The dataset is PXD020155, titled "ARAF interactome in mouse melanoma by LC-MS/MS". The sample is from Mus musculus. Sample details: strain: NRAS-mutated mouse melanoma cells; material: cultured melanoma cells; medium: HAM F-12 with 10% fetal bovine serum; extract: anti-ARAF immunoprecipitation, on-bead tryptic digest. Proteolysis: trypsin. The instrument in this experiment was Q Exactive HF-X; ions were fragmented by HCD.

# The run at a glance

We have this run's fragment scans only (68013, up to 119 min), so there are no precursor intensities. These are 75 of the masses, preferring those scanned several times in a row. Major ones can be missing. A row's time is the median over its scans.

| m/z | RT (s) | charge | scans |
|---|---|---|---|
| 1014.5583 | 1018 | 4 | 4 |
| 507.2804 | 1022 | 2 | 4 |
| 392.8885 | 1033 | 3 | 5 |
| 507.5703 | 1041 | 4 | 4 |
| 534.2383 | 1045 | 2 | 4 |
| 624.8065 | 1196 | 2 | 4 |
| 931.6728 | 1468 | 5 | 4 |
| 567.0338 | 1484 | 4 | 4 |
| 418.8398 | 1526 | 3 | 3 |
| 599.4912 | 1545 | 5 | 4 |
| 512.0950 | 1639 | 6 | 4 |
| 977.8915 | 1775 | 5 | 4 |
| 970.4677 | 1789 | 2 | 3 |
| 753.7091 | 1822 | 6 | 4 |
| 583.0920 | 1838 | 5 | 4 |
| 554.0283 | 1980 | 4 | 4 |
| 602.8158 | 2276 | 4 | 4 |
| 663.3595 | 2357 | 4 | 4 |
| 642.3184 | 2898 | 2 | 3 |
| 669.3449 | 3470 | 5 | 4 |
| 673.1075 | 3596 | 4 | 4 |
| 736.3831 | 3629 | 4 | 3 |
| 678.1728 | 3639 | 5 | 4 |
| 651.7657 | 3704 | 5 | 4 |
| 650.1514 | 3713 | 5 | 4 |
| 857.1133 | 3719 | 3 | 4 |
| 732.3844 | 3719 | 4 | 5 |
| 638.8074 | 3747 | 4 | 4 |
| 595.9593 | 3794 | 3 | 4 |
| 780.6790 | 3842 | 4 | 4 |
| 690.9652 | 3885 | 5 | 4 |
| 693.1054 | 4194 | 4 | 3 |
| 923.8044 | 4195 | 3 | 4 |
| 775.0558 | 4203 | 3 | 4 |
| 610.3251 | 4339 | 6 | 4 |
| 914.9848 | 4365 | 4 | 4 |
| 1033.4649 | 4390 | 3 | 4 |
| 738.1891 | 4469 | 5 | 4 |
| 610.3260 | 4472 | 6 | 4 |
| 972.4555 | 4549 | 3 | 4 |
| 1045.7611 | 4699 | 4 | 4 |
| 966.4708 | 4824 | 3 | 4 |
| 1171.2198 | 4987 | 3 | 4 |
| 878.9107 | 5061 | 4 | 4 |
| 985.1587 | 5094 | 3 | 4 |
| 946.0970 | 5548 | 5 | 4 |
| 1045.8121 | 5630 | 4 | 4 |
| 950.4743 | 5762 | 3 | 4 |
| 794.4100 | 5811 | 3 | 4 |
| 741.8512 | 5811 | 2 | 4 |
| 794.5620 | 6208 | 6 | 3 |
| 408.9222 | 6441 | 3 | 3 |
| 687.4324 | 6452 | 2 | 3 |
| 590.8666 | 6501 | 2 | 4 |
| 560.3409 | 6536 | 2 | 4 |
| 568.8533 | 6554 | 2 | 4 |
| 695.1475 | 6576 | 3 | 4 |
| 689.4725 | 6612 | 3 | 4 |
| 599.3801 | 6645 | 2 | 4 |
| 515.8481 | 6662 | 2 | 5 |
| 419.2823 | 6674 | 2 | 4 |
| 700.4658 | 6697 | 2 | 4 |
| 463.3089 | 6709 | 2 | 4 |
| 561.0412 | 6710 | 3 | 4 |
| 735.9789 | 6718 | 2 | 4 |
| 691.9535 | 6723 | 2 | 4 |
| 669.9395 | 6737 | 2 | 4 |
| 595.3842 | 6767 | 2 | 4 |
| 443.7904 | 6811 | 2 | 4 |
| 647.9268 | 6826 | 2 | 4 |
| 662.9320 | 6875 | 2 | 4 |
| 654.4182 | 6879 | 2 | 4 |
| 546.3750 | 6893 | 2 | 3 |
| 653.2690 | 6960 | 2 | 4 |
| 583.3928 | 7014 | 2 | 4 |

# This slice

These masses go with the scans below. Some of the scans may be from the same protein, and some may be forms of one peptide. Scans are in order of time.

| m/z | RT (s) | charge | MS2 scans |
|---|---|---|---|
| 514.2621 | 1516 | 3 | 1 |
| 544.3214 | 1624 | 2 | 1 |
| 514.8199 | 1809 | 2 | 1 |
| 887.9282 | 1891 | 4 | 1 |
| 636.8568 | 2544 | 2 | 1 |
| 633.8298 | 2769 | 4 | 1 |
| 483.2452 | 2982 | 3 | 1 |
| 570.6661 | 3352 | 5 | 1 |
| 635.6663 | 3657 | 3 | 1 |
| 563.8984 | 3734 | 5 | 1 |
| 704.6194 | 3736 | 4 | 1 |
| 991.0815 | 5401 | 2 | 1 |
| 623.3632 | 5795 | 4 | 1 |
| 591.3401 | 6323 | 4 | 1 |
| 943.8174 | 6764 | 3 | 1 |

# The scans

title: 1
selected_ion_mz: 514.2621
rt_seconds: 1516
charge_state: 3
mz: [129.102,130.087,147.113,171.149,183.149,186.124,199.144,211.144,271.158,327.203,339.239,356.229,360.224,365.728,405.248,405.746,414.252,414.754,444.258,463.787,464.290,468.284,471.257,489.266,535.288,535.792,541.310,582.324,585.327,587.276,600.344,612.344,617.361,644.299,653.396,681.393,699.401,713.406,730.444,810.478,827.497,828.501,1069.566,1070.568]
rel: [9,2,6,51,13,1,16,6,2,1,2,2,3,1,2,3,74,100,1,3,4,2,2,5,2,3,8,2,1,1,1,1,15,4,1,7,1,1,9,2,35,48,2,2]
Annotation:
  444.258 y4
  541.310 y5 +P
  271.158 y5²⁺
  612.344 y6 +A
  713.406 y7 +T
  587.276 b5
  644.299 b6 +G
Candidate peptides:
* RVDSEGPSTAPTAPR: 0.90
Protein: Multiple myeloma tumor-associated protein 2 homolog (Mmtag2, Q99LX5)

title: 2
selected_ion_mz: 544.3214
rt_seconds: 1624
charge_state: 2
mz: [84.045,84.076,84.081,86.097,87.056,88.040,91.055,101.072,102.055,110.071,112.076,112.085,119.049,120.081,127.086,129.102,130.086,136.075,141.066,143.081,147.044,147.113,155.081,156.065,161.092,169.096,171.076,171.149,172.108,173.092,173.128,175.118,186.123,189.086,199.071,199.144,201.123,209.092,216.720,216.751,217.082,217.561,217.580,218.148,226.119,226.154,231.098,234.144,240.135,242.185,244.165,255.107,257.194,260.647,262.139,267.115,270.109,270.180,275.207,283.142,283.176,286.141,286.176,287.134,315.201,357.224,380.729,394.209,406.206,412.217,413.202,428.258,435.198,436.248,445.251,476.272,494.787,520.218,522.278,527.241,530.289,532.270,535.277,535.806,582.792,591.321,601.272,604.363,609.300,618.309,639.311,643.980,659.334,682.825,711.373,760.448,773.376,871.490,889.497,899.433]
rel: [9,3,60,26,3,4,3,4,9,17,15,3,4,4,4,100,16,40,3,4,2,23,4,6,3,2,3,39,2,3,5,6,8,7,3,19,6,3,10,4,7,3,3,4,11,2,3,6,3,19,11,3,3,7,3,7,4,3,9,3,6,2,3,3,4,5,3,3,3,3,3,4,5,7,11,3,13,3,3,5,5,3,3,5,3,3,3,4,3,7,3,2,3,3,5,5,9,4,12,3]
Annotation:
  147.113 y1 +K
  234.144 y2 +S
  476.272 y4 +EL
  604.363 y5 +K
  760.448 y7 +GV
  380.729 y7²⁺
  889.497 y8 +E
  445.251 y8²⁺
  494.787 y9²⁺ +V
  199.144 b2 +VV
  129.102 y1-H2O
  130.086 y1-NH3
  871.490 y8-H2O
  436.248 y8-H2O²⁺
  171.149 a2
  535.806 parent-NH3²⁺
  286.141 int(VEG)
  84.045 Imm-E-H2O
  84.081 Imm-K-NH3
  86.097 Imm-L/I
  102.055 Imm-E
Candidate peptides:
* VVEGVKELSK: 0.99
Protein: DNA-directed RNA polymerase II subunit RPB1 (Polr2a, P08775)

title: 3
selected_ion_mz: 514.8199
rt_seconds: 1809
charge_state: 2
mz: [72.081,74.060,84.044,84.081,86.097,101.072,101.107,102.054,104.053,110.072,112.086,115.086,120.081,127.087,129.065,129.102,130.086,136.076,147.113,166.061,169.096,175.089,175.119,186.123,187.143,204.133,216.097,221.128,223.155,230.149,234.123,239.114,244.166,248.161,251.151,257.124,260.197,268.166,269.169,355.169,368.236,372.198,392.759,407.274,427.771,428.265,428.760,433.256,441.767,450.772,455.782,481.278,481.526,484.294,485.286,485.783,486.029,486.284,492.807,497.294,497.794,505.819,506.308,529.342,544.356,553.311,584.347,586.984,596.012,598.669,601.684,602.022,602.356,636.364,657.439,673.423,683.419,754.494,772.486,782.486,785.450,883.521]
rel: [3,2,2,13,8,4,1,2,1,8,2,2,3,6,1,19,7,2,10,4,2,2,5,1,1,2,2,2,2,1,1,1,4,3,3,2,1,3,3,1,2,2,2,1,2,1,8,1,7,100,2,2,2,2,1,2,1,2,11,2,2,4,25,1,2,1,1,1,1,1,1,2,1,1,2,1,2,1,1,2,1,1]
Annotation:
  175.119 y1 +R
  544.356 y4 +QIK
  657.439 y5 +L
  372.198 b3 +RQS
  485.286 b4 +L
  427.771 b7²⁺ +QIK
  355.169 b3-NH3
  505.819 parent-H2O²⁺
  506.308 parent-NH3²⁺
  84.044 Imm-Q-NH3
  84.081 Imm-K-NH3
  86.097 Imm-L/I
  101.072 Imm-Q
  101.107 Imm-K
  112.086 Imm-R-NH3
Candidate peptides:
* RQSLQIKR: 0.80
Protein: Ligand dependent nuclear receptor corepressor-like (Lcorl, A0A571BEC4), if the peptide is right

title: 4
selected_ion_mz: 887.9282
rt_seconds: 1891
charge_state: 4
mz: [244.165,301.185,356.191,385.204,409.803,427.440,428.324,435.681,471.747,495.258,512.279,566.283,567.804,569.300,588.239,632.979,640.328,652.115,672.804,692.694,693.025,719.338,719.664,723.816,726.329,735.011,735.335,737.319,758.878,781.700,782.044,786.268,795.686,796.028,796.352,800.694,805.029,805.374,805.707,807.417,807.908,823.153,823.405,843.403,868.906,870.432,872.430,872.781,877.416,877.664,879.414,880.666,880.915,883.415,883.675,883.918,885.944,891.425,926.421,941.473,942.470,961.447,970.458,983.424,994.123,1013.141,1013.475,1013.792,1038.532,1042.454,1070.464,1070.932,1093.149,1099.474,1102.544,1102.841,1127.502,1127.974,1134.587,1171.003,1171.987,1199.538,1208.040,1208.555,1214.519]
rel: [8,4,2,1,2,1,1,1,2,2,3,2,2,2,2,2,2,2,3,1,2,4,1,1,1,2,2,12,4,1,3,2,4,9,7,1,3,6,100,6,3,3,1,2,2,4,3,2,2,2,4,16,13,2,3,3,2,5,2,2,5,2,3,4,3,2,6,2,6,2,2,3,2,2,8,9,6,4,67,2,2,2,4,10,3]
Annotation:
  244.165 y2 +PK
  512.279 y5 +PGN
  569.300 y6 +G
  356.191 y8²⁺ +AA
  1134.587 y13
  567.804 y13²⁺
  941.473 y20²⁺
  1038.532 y22²⁺ +PP
  692.694 y22³⁺
  672.804 b10²⁺
  737.319 b11²⁺ +E
  735.011 b18³⁺
  1208.040 b20²⁺ +PD
  805.707 b20³⁺
  970.458 b26³⁺
  994.123 b27³⁺ +A
  1013.141 b28³⁺ +G
  495.258 y5-NH3
  807.417 y17-NH3²⁺
  1070.464 b8-NH3
  1199.538 b20-NH3²⁺
  883.415 parent-H2O⁴⁺
  883.675 parent-NH3⁴⁺
  693.025 y22³⁺ isotope
  883.918 parent-NH3⁴⁺ isotope
  1013.475 b28³⁺ isotope
Candidate peptides:
* MEEEQRQRQEEPPPGPQRPDPPASAAAGPGNPK: 0.90
Protein: Telomerase RNA component interacting RNase (Trir, Q9D735)

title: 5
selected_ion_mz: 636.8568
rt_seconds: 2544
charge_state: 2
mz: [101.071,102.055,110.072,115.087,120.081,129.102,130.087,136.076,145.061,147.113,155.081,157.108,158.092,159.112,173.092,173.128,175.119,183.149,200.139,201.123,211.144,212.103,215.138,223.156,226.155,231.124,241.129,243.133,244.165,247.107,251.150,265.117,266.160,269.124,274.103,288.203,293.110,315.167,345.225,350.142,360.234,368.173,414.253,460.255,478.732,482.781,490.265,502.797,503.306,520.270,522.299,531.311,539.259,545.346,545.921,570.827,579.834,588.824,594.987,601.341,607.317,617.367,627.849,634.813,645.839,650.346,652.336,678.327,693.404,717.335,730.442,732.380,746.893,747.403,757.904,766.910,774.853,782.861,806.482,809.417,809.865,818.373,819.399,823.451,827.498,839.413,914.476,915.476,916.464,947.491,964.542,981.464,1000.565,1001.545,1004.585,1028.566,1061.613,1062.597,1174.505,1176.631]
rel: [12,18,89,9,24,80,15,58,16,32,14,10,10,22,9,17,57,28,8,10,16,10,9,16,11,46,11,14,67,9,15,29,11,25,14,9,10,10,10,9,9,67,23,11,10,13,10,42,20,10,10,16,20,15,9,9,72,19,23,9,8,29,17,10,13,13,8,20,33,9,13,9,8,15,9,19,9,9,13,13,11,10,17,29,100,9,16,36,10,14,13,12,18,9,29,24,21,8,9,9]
Annotation:
  175.119 y1 +R
  360.234 y3 +GK
  693.404 y6 +SFV
  806.482 y7 +L
  1004.585 y9 +PT
  502.797 y9²⁺
  1061.613 y10 +G
  531.311 y10²⁺
  579.834 y11²⁺ +P
  212.103 b3 +GGP
  269.124 b4 +G
  157.108 y1-H2O
  158.092 y1-NH3
  522.299 y10-H2O²⁺
  570.827 y11-H2O²⁺
  241.129 a4
  627.849 parent-H2O²⁺
  120.081 Imm-F
Candidate peptides:
* GGPGPTLSFVGKR: 0.99
Protein: Telomerase RNA component interacting RNase (Trir, Q9D735)
Probably co-isolated: KHLEINPDHPIVETLR (3+), giving b2 266.160, y2 288.203, y6 730.442, y7 827.498, b8 947.491, y10 1176.631

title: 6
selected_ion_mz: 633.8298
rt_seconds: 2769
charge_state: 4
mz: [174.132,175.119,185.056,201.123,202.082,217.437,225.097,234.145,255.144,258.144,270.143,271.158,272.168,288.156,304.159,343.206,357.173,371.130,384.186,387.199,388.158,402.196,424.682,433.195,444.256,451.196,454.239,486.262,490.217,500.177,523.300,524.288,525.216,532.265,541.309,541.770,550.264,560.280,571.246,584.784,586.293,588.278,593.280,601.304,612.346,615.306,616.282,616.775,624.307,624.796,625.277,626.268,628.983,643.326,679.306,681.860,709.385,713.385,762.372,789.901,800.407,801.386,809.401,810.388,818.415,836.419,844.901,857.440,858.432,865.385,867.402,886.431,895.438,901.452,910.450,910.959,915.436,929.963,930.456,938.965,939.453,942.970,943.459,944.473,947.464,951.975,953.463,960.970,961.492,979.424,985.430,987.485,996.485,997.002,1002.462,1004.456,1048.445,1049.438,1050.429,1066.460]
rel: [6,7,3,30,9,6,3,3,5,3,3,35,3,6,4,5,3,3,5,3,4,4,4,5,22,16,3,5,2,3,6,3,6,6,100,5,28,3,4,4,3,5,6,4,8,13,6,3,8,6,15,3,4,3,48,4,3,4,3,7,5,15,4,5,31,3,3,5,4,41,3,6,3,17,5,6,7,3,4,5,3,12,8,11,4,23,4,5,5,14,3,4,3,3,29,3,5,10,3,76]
Compared with scan 1, this peptide measures about 991.53 Da heavier. Recurring here: that scan's y4, y5, y5²⁺ and y6.
Annotation:
  175.119 y1 +R
  272.168 y2 +P
  343.206 y3 +A
  444.256 y4 +T
  541.309 y5 +P
  271.158 y5²⁺
  612.346 y6 +A
  713.385 y7 +T
  800.407 y8 +S
  681.860 b12²⁺
  789.901 b14²⁺ +SE
  818.415 b15²⁺ +G
  910.450 b17²⁺ +PS
  960.970 b18²⁺ +T
  996.485 b19²⁺ +A
  255.144 y2-NH3
  523.300 y5-H2O
  524.288 y5-NH3
  762.372 y15-NH3²⁺
  809.401 b15-H2O²⁺
  858.432 b16-NH3²⁺
  901.452 b17-H2O²⁺
  951.975 b18-H2O²⁺
  987.485 b19-H2O²⁺
  258.144 int(GLS)
  270.143 int(TAP)
  357.173 int(PSTA)
  910.959 b17²⁺ isotope
Candidate peptides:
* LGLSVFTHHRVDSEGPSTAPTAPR: 0.90
Protein: Multiple myeloma tumor-associated protein 2 homolog (Mmtag2, Q99LX5)
Probably co-isolated: SISNWEVM[+15.9949]ER (2+), giving b2 201.123, y2 304.159, b4 402.196, y3 451.196, y4 550.264, b5 588.278, y5 679.306, y6 865.385, y7 979.424, y8 1066.460

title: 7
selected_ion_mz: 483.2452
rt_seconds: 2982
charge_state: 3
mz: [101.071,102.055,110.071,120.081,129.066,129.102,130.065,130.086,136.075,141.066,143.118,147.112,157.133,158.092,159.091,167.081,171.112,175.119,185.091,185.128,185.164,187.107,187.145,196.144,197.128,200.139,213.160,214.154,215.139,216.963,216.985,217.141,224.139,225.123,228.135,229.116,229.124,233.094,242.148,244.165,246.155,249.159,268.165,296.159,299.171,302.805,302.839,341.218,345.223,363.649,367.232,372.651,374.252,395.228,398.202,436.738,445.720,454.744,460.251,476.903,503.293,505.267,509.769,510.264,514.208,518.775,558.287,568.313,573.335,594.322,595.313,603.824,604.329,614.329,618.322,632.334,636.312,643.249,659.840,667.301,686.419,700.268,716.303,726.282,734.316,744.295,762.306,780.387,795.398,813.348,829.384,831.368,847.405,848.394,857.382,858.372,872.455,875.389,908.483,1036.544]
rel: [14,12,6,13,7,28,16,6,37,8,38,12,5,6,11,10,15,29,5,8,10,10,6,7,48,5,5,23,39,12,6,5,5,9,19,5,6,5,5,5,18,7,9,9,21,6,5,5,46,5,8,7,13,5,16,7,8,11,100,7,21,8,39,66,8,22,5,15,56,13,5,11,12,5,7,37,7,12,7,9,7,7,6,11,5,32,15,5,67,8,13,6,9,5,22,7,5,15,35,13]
Annotation:
  175.119 y1 +R
  246.155 y2 +A
  345.223 y3 +V
  460.251 y4 +D
  573.335 y5 +I
  686.419 y6 +L
  594.322 y10²⁺
  659.840 y11²⁺ +M
  762.306 b6
  875.389 b7 +L
  158.092 y1-NH3
  514.208 b4-H2O
  643.249 b5-H2O
  744.295 b6-H2O
  372.651 b6-H2O²⁺
  857.382 b7-H2O
  858.372 b7-NH3
  102.055 a1
  233.094 a2
  734.316 a6
Candidate peptides:
* EMDRETLIDVAR: 0.99
Protein: T-complex protein 1 subunit zeta (Cct6a, P80317)
Probably co-isolated: ELAVQIYEEARK (3+), giving y1 147.112, y3 374.252, y4 503.293, y5 632.334, y6 795.398, y7 908.483, y8 1036.544

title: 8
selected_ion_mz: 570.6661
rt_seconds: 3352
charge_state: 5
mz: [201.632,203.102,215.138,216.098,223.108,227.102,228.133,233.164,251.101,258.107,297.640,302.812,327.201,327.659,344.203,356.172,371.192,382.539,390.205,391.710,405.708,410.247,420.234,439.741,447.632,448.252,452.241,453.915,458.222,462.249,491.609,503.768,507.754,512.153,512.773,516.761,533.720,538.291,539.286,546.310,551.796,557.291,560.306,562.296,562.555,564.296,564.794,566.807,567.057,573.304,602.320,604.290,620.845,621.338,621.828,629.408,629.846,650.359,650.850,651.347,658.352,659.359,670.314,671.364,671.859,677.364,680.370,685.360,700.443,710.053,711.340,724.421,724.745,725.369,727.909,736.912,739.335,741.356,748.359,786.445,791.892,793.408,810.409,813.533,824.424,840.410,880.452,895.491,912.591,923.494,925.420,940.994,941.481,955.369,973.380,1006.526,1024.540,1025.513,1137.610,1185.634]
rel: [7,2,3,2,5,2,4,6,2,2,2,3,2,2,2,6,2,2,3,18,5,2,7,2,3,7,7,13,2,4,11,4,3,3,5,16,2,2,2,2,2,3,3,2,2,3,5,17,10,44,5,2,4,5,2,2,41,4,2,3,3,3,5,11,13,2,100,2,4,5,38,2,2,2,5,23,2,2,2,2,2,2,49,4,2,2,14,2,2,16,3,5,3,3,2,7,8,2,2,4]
Annotation: -
Candidate peptides: none found

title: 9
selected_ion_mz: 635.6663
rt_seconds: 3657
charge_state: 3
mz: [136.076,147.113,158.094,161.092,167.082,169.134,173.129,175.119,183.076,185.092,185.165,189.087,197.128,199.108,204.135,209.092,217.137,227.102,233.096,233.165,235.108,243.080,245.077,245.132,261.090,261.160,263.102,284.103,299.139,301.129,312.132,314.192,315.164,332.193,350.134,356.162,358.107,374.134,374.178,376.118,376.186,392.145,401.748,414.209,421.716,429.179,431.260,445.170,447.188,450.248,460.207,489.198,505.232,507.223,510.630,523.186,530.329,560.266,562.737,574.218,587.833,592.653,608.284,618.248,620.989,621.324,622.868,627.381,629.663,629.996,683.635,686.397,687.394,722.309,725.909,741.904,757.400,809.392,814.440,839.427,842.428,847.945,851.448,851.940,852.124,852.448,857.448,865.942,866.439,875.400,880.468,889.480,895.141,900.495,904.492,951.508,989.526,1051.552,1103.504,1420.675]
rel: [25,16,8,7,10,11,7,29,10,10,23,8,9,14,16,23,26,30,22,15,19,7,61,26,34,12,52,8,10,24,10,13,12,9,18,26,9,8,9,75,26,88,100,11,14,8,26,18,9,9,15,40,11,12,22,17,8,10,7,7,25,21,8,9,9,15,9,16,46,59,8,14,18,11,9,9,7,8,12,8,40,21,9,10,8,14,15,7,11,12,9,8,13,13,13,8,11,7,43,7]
Annotation:
  175.119 y1 +R
  401.748 y7²⁺
  622.868 y11²⁺
  687.394 y12²⁺ +E
  510.630 y13³⁺ +R
  592.653 y15³⁺ +MD
  261.090 b2 +EM
  376.118 b3 +D
  875.400 b7
  1103.504 b9 +ID
  809.392 b14²⁺
  865.942 b15²⁺ +L
  158.094 y1-NH3
  686.397 y6-NH3
  900.495 y8-NH3
  814.440 y14-NH3²⁺
  243.080 b2-H2O
  358.107 b3-H2O
  233.096 a2
  629.663 parent-H2O³⁺
  629.996 parent-NH3³⁺
  866.439 b15²⁺ isotope
Candidate peptides:
* EMDRETLIDVARTSLR: 0.99
Protein: T-complex protein 1 subunit zeta (Cct6a, P80317)

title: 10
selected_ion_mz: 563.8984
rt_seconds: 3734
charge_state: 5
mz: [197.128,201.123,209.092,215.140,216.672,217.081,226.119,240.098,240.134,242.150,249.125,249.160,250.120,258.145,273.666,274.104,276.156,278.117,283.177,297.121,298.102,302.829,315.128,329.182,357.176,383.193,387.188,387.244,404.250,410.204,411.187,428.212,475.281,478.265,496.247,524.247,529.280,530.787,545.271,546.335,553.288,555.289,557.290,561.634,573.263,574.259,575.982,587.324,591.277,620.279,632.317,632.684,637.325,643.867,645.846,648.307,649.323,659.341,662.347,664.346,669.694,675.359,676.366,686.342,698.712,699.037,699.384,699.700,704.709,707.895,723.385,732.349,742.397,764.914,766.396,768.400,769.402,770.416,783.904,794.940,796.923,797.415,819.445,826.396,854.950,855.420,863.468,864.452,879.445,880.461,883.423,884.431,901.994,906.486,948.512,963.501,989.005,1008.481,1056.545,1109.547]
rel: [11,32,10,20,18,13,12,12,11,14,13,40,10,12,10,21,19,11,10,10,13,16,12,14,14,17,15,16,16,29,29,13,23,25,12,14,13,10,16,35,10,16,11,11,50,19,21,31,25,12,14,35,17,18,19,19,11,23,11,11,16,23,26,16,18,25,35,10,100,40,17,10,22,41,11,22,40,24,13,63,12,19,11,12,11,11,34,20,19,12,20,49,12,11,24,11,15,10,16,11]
Annotation:
  276.156 y2 +EK
  404.250 y3 +K
  475.281 y4 +A
  546.335 y5 +A
  273.666 y5²⁺
  675.359 y6 +E
  879.445 y8 +GF
  1008.481 y9 +E
  1109.547 y10 +T
  794.940 y14²⁺
  863.468 y15²⁺ +H
  575.982 y15³⁺
  948.512 y17²⁺ +GL
  632.684 y17³⁺
  1056.545 y19²⁺ +SE
  704.709 y19³⁺
  742.397 y20³⁺ +I
  315.128 b3 +QAD
  428.212 b4 +L
  591.277 b5 +Y
  797.415 b14²⁺
  258.145 y2-H2O
  329.182 y6-H2O²⁺
  496.247 y9-NH3²⁺
  854.950 y15-NH3²⁺
  297.121 b3-H2O
  298.102 b3-NH3
  410.204 b4-H2O
  411.187 b4-NH3
  573.263 b5-H2O
  574.259 b5-NH3
  686.342 b6-H2O
  989.005 b18-NH3²⁺
  274.104 int(SEG)
  387.188 int(ISEG)
Candidate peptides:
* QADLYISEGLHPRIITEGFEAAKEK: 0.99
Protein: T-complex protein 1 subunit zeta (Cct6a, P80317)

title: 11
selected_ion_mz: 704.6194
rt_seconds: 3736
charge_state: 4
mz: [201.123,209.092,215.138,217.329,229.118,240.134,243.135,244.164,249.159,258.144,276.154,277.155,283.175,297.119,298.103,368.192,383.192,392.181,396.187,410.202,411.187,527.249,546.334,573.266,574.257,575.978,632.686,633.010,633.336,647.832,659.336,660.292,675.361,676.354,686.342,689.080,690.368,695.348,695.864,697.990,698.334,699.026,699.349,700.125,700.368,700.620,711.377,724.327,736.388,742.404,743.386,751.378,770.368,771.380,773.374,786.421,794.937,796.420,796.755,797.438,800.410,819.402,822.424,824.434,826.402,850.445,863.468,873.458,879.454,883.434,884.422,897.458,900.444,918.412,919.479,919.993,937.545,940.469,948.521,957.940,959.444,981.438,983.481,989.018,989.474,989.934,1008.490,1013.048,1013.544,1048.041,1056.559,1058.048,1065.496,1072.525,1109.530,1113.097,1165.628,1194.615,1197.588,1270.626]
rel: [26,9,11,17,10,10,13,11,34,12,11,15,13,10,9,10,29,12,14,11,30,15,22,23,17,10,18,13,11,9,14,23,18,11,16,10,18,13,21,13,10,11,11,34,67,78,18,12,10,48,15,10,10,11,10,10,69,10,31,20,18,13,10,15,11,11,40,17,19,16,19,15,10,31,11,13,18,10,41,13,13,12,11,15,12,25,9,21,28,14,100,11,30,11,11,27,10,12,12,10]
The same neutral mass as scan 10, in a different charge state and at about the same time. The peaks in common include that scan's y10, y14²⁺, y15²⁺, y15³⁺, y17²⁺, y17³⁺, y19²⁺ and y20³⁺.
Annotation:
  276.154 y2 +EK
  546.334 y5 +AAK
  675.361 y6 +E
  822.424 y7 +F
  879.454 y8 +G
  1008.490 y9 +E
  1109.530 y10 +T
  794.937 y14²⁺
  863.468 y15²⁺ +H
  575.978 y15³⁺
  919.993 y16²⁺ +L
  948.521 y17²⁺ +G
  632.686 y17³⁺
  1013.048 y18²⁺ +E
  1056.559 y19²⁺ +S
  1113.097 y20²⁺ +I
  742.404 y20³⁺
  1194.615 y21²⁺ +Y
  796.755 y21³⁺
  797.438 b14²⁺
  258.144 y2-H2O
  786.421 y14-NH3²⁺
  1048.041 y19-NH3²⁺
  297.119 b3-H2O
  298.103 b3-NH3
  410.202 b4-H2O
  411.187 b4-NH3
  573.266 b5-H2O
  574.257 b5-NH3
  686.342 b6-H2O
  773.374 b7-H2O
  959.444 b9-H2O
  1072.525 b10-H2O
  989.018 b18-NH3²⁺
  1197.588 b22-H2O²⁺
  700.125 parent-H2O⁴⁺
  700.368 parent-NH3⁴⁺
  201.123 int(IS)
  215.138 int(IT)
  229.118 int(DL)
  249.159 int(LY-CO)
  277.155 int(LY)
  392.181 int(DLY)
  700.620 parent-NH3⁴⁺ isotope
  1013.544 y18²⁺ isotope
Candidate peptides:
* QADLYISEGLHPRIITEGFEAAKEK: 0.99
Protein: T-complex protein 1 subunit zeta (Cct6a, P80317)

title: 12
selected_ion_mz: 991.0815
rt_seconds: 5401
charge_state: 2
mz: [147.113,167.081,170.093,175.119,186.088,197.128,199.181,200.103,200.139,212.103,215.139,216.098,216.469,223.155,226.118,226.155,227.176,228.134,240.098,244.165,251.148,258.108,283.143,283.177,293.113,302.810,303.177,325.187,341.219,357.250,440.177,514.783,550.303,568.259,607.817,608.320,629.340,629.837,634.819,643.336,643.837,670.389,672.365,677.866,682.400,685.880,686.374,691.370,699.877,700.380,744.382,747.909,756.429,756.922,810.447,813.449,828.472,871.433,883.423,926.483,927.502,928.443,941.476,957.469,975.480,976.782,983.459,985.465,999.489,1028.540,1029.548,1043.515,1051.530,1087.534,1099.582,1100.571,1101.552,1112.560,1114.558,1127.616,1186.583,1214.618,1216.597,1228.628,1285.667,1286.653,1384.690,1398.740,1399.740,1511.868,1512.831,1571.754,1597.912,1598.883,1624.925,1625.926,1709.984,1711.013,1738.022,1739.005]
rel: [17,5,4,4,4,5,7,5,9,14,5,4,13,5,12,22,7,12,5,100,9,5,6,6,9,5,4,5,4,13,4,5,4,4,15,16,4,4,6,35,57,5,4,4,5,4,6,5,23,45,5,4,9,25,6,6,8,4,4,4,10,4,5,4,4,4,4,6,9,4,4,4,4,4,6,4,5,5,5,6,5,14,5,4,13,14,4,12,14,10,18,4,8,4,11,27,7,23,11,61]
Annotation:
  147.113 y1 +K
  244.165 y2 +P
  357.250 y3 +I
  682.400 b7
  810.447 b8 +Q
  514.783 b10²⁺ +AF
  1099.582 b11 +A
  550.303 b11²⁺
  1214.618 b12 +D
  607.817 b12²⁺
  1285.667 b13 +A
  643.336 b13²⁺
  1398.740 b14 +L
  699.877 b14²⁺
  756.429 b15²⁺ +L
  1624.925 b16 +I
  1738.022 b17 +I
  226.155 y2-H2O
  634.819 b13-NH3²⁺
  691.370 b14-NH3²⁺
  747.909 b15-NH3²⁺
  258.108 int(ADA)
  608.320 b12²⁺ isotope
  1399.740 b14 isotope
Candidate peptides:
* GRAQLGVQAFADALLIIPK: 0.98
Protein: T-complex protein 1 subunit zeta (Cct6a, P80317)

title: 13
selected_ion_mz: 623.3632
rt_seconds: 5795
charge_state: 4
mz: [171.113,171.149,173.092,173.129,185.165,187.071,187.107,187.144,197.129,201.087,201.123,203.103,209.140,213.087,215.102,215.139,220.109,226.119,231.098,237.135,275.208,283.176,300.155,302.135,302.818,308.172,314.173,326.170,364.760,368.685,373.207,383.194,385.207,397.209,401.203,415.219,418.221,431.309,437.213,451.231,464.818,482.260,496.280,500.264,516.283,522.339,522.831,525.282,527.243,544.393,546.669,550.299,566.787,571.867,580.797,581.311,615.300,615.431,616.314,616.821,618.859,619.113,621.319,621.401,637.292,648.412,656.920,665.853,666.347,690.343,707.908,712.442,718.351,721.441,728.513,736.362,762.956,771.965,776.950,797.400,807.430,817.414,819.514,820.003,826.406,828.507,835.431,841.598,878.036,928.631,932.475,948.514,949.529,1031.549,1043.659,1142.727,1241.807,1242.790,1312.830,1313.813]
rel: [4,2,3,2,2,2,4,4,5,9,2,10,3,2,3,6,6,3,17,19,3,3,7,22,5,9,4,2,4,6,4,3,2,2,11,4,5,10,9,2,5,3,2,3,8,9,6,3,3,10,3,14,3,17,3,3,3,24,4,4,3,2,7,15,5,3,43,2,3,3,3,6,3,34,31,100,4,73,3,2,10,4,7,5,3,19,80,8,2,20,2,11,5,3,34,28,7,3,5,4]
Annotation:
  275.208 y2 +KK
  431.309 y3 +R
  544.393 y4 +I
  615.431 y5 +A
  728.513 y6 +L
  364.760 y6²⁺
  841.598 y7 +I
  928.631 y8 +S
  464.818 y8²⁺
  1043.659 y9 +D
  1142.727 y10 +V
  571.867 y10²⁺
  621.401 y11²⁺ +V
  1312.830 y12 +A
  656.920 y12²⁺
  721.441 y13²⁺ +E
  771.965 y14²⁺ +T
  828.507 y15²⁺ +L
  878.036 y16²⁺ +V
  237.135 b2 +VH
  308.172 b3 +A
  437.213 b4 +E
  550.299 b5 +L
  736.362 b7 +AD
  368.685 b7²⁺
  835.431 b8 +V
  418.221 b8²⁺
  948.514 b9 +L
  525.282 b10²⁺ +T
  648.412 y12-NH3²⁺
  712.442 y13-H2O²⁺
  762.956 y14-H2O²⁺
  718.351 b7-H2O
  817.414 b8-H2O
  1031.549 b10-H2O
  516.283 b10-H2O²⁺
  580.797 b11-H2O²⁺
  616.314 b12-H2O²⁺
  665.853 b13-H2O²⁺
  209.140 a2
  807.430 a8
  618.859 parent-H2O⁴⁺
  171.113 int(AV)
  173.092 int(AE-CO)
  173.129 int(SI-CO)
  187.071 int(AD)
  187.107 int(DV-CO)
  187.144 int(LT-CO)
  197.129 int(LT-H2O)
  201.087 int(AE)
  201.123 int(SI)
  203.103 int(TE-CO)
  213.087 int(TE-H2O)
  215.102 int(DV)
  215.139 int(LT)
  231.098 int(TE)
  300.155 int(LAD)
  302.135 int(TEA)
  314.173 int(AEL)
  385.207 int(AELA)
  401.203 int(TEAV)
  415.219 int(LTEA)
  451.231 int(HAEL)
  616.821 b12-H2O²⁺ isotope
  619.113 parent-H2O⁴⁺ isotope
Candidate peptides:
* VHAELADVLTEAVVDSILAIRKK: 0.99
Protein: T-complex protein 1 subunit zeta (Cct6a, P80317)

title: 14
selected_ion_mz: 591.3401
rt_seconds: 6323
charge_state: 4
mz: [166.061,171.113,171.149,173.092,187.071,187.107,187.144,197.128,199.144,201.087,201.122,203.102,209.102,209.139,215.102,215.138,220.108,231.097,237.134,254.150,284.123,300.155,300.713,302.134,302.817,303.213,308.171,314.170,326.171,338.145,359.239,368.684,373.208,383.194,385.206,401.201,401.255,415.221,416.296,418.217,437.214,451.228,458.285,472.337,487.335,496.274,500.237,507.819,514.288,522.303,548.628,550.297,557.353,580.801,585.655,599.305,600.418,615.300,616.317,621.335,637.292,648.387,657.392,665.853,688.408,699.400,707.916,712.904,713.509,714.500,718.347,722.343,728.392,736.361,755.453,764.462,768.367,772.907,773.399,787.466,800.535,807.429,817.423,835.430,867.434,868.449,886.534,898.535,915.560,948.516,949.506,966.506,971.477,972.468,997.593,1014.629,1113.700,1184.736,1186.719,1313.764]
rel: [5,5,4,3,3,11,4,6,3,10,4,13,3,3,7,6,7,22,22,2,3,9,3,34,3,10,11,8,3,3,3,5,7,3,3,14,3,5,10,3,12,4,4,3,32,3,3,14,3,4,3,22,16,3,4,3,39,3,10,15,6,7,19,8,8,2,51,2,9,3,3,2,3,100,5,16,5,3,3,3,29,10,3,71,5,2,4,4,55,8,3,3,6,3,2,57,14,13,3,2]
Compared with scan 13, this peptide measures about 128.09 Da lighter. Recurring here: that scan's b3, b4, b5, b7, b7²⁺, b8, b8²⁺ and b9. Shifted by that mass, divided by the ion's charge: that scan's y3 to 303.213 (y2 here), y4 to 416.296 (y3 here), y5 to 487.335 (y4 here), y6 to 600.418 (y5 here), y6²⁺ to 300.713 (y5²⁺ here).
Annotation:
  303.213 y2 +RK
  416.296 y3 +I
  487.335 y4 +A
  600.418 y5 +L
  300.713 y5²⁺
  713.509 y6 +I
  800.535 y7 +S
  915.560 y8 +D
  458.285 y8²⁺
  1014.629 y9 +V
  507.819 y9²⁺
  1113.700 y10 +V
  557.353 y10²⁺
  1184.736 y11 +A
  657.392 y12²⁺ +E
  707.916 y13²⁺ +T
  764.462 y14²⁺ +L
  237.134 b2 +VH
  308.171 b3 +A
  437.214 b4 +E
  550.297 b5 +L
  621.335 b6 +A
  736.361 b7 +D
  368.684 b7²⁺
  835.430 b8 +V
  418.217 b8²⁺
  948.516 b9 +L
  898.535 y8-NH3
  997.593 y9-NH3
  648.387 y12-H2O²⁺
  699.400 y13-NH3²⁺
  755.453 y14-H2O²⁺
  718.347 b7-H2O
  817.423 b8-H2O
  580.801 b11-H2O²⁺
  616.317 b12-H2O²⁺
  665.853 b13-H2O²⁺
  772.907 b15-H2O²⁺
  209.139 a2
  522.303 a5
  807.429 a8
  171.113 int(AV)
  171.149 int(VV-CO)
  173.092 int(AE-CO)
  187.071 int(AD)
  187.107 int(DV-CO)
  187.144 int(LT-CO)
  197.128 int(LT-H2O)
  199.144 int(VV)
  201.087 int(AE)
  201.122 int(SI)
  203.102 int(TE-CO)
  209.102 int(HA)
  215.102 int(DV)
  215.138 int(LT)
  231.097 int(TE)
  284.123 int(TEA-H2O)
  300.155 int(LAD)
  302.134 int(TEA)
  314.170 int(AEL)
  338.145 int(HAE)
  385.206 int(AELA)
  401.201 int(TEAV)
  415.221 int(LTEA)
  451.228 int(HAEL)
Candidate peptides:
* VHAELADVLTEAVVDSILAIRK: 0.99
Protein: T-complex protein 1 subunit zeta (Cct6a, P80317)

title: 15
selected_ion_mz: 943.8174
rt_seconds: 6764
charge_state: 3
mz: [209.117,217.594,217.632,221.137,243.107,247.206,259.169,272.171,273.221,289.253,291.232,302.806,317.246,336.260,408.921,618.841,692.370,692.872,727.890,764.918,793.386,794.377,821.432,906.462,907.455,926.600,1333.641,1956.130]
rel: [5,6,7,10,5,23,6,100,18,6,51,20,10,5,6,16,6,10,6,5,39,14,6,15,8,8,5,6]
Annotation: -
Candidate peptides: no reliable match

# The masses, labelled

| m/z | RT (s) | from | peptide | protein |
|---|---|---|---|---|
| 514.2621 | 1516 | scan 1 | RVDSEGPSTAPTAPR | Mmtag2 |
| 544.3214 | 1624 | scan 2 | VVEGVKELSK | Polr2a |
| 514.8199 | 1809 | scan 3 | RQSLQIKR (uncertain) | Lcorl, if the peptide is right |
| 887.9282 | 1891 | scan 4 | MEEEQRQRQEEPPPGPQRPDPPASAAAGPGNPK | Trir |
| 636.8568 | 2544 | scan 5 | GGPGPTLSFVGKR | Trir |
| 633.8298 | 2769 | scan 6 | LGLSVFTHHRVDSEGPSTAPTAPR | Mmtag2 |
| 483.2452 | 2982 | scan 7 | EMDRETLIDVAR | Cct6a |
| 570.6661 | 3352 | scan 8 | unlabelled | - |
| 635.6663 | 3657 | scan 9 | EMDRETLIDVARTSLR | Cct6a |
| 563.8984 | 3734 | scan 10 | QADLYISEGLHPRIITEGFEAAKEK | Cct6a |
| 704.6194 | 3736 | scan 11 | QADLYISEGLHPRIITEGFEAAKEK | Cct6a |
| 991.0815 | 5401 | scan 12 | GRAQLGVQAFADALLIIPK | Cct6a |
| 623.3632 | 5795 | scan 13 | VHAELADVLTEAVVDSILAIRKK | Cct6a |
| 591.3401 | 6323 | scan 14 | VHAELADVLTEAVVDSILAIRK | Cct6a |
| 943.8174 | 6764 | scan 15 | unlabelled | - |

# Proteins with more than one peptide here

- Scans 1 and 6: 2 peptides of Multiple myeloma tumor-associated protein 2 homolog (Mmtag2, Q99LX5). These scans cover residues 143-166 of its 260 residues.
- Scans 4 and 5: 2 peptides of Telomerase RNA component interacting RNase (Trir, Q9D735). These scans cover residues 69-101 and 104-116 of its 173 residues.
- Scans 7, 9, 10, 11, 12, 13 and 14: 6 peptides of T-complex protein 1 subunit zeta (Cct6a, P80317). These scans cover residues 105-129, 142-157, 160-182 and 431-449 of its 531 residues.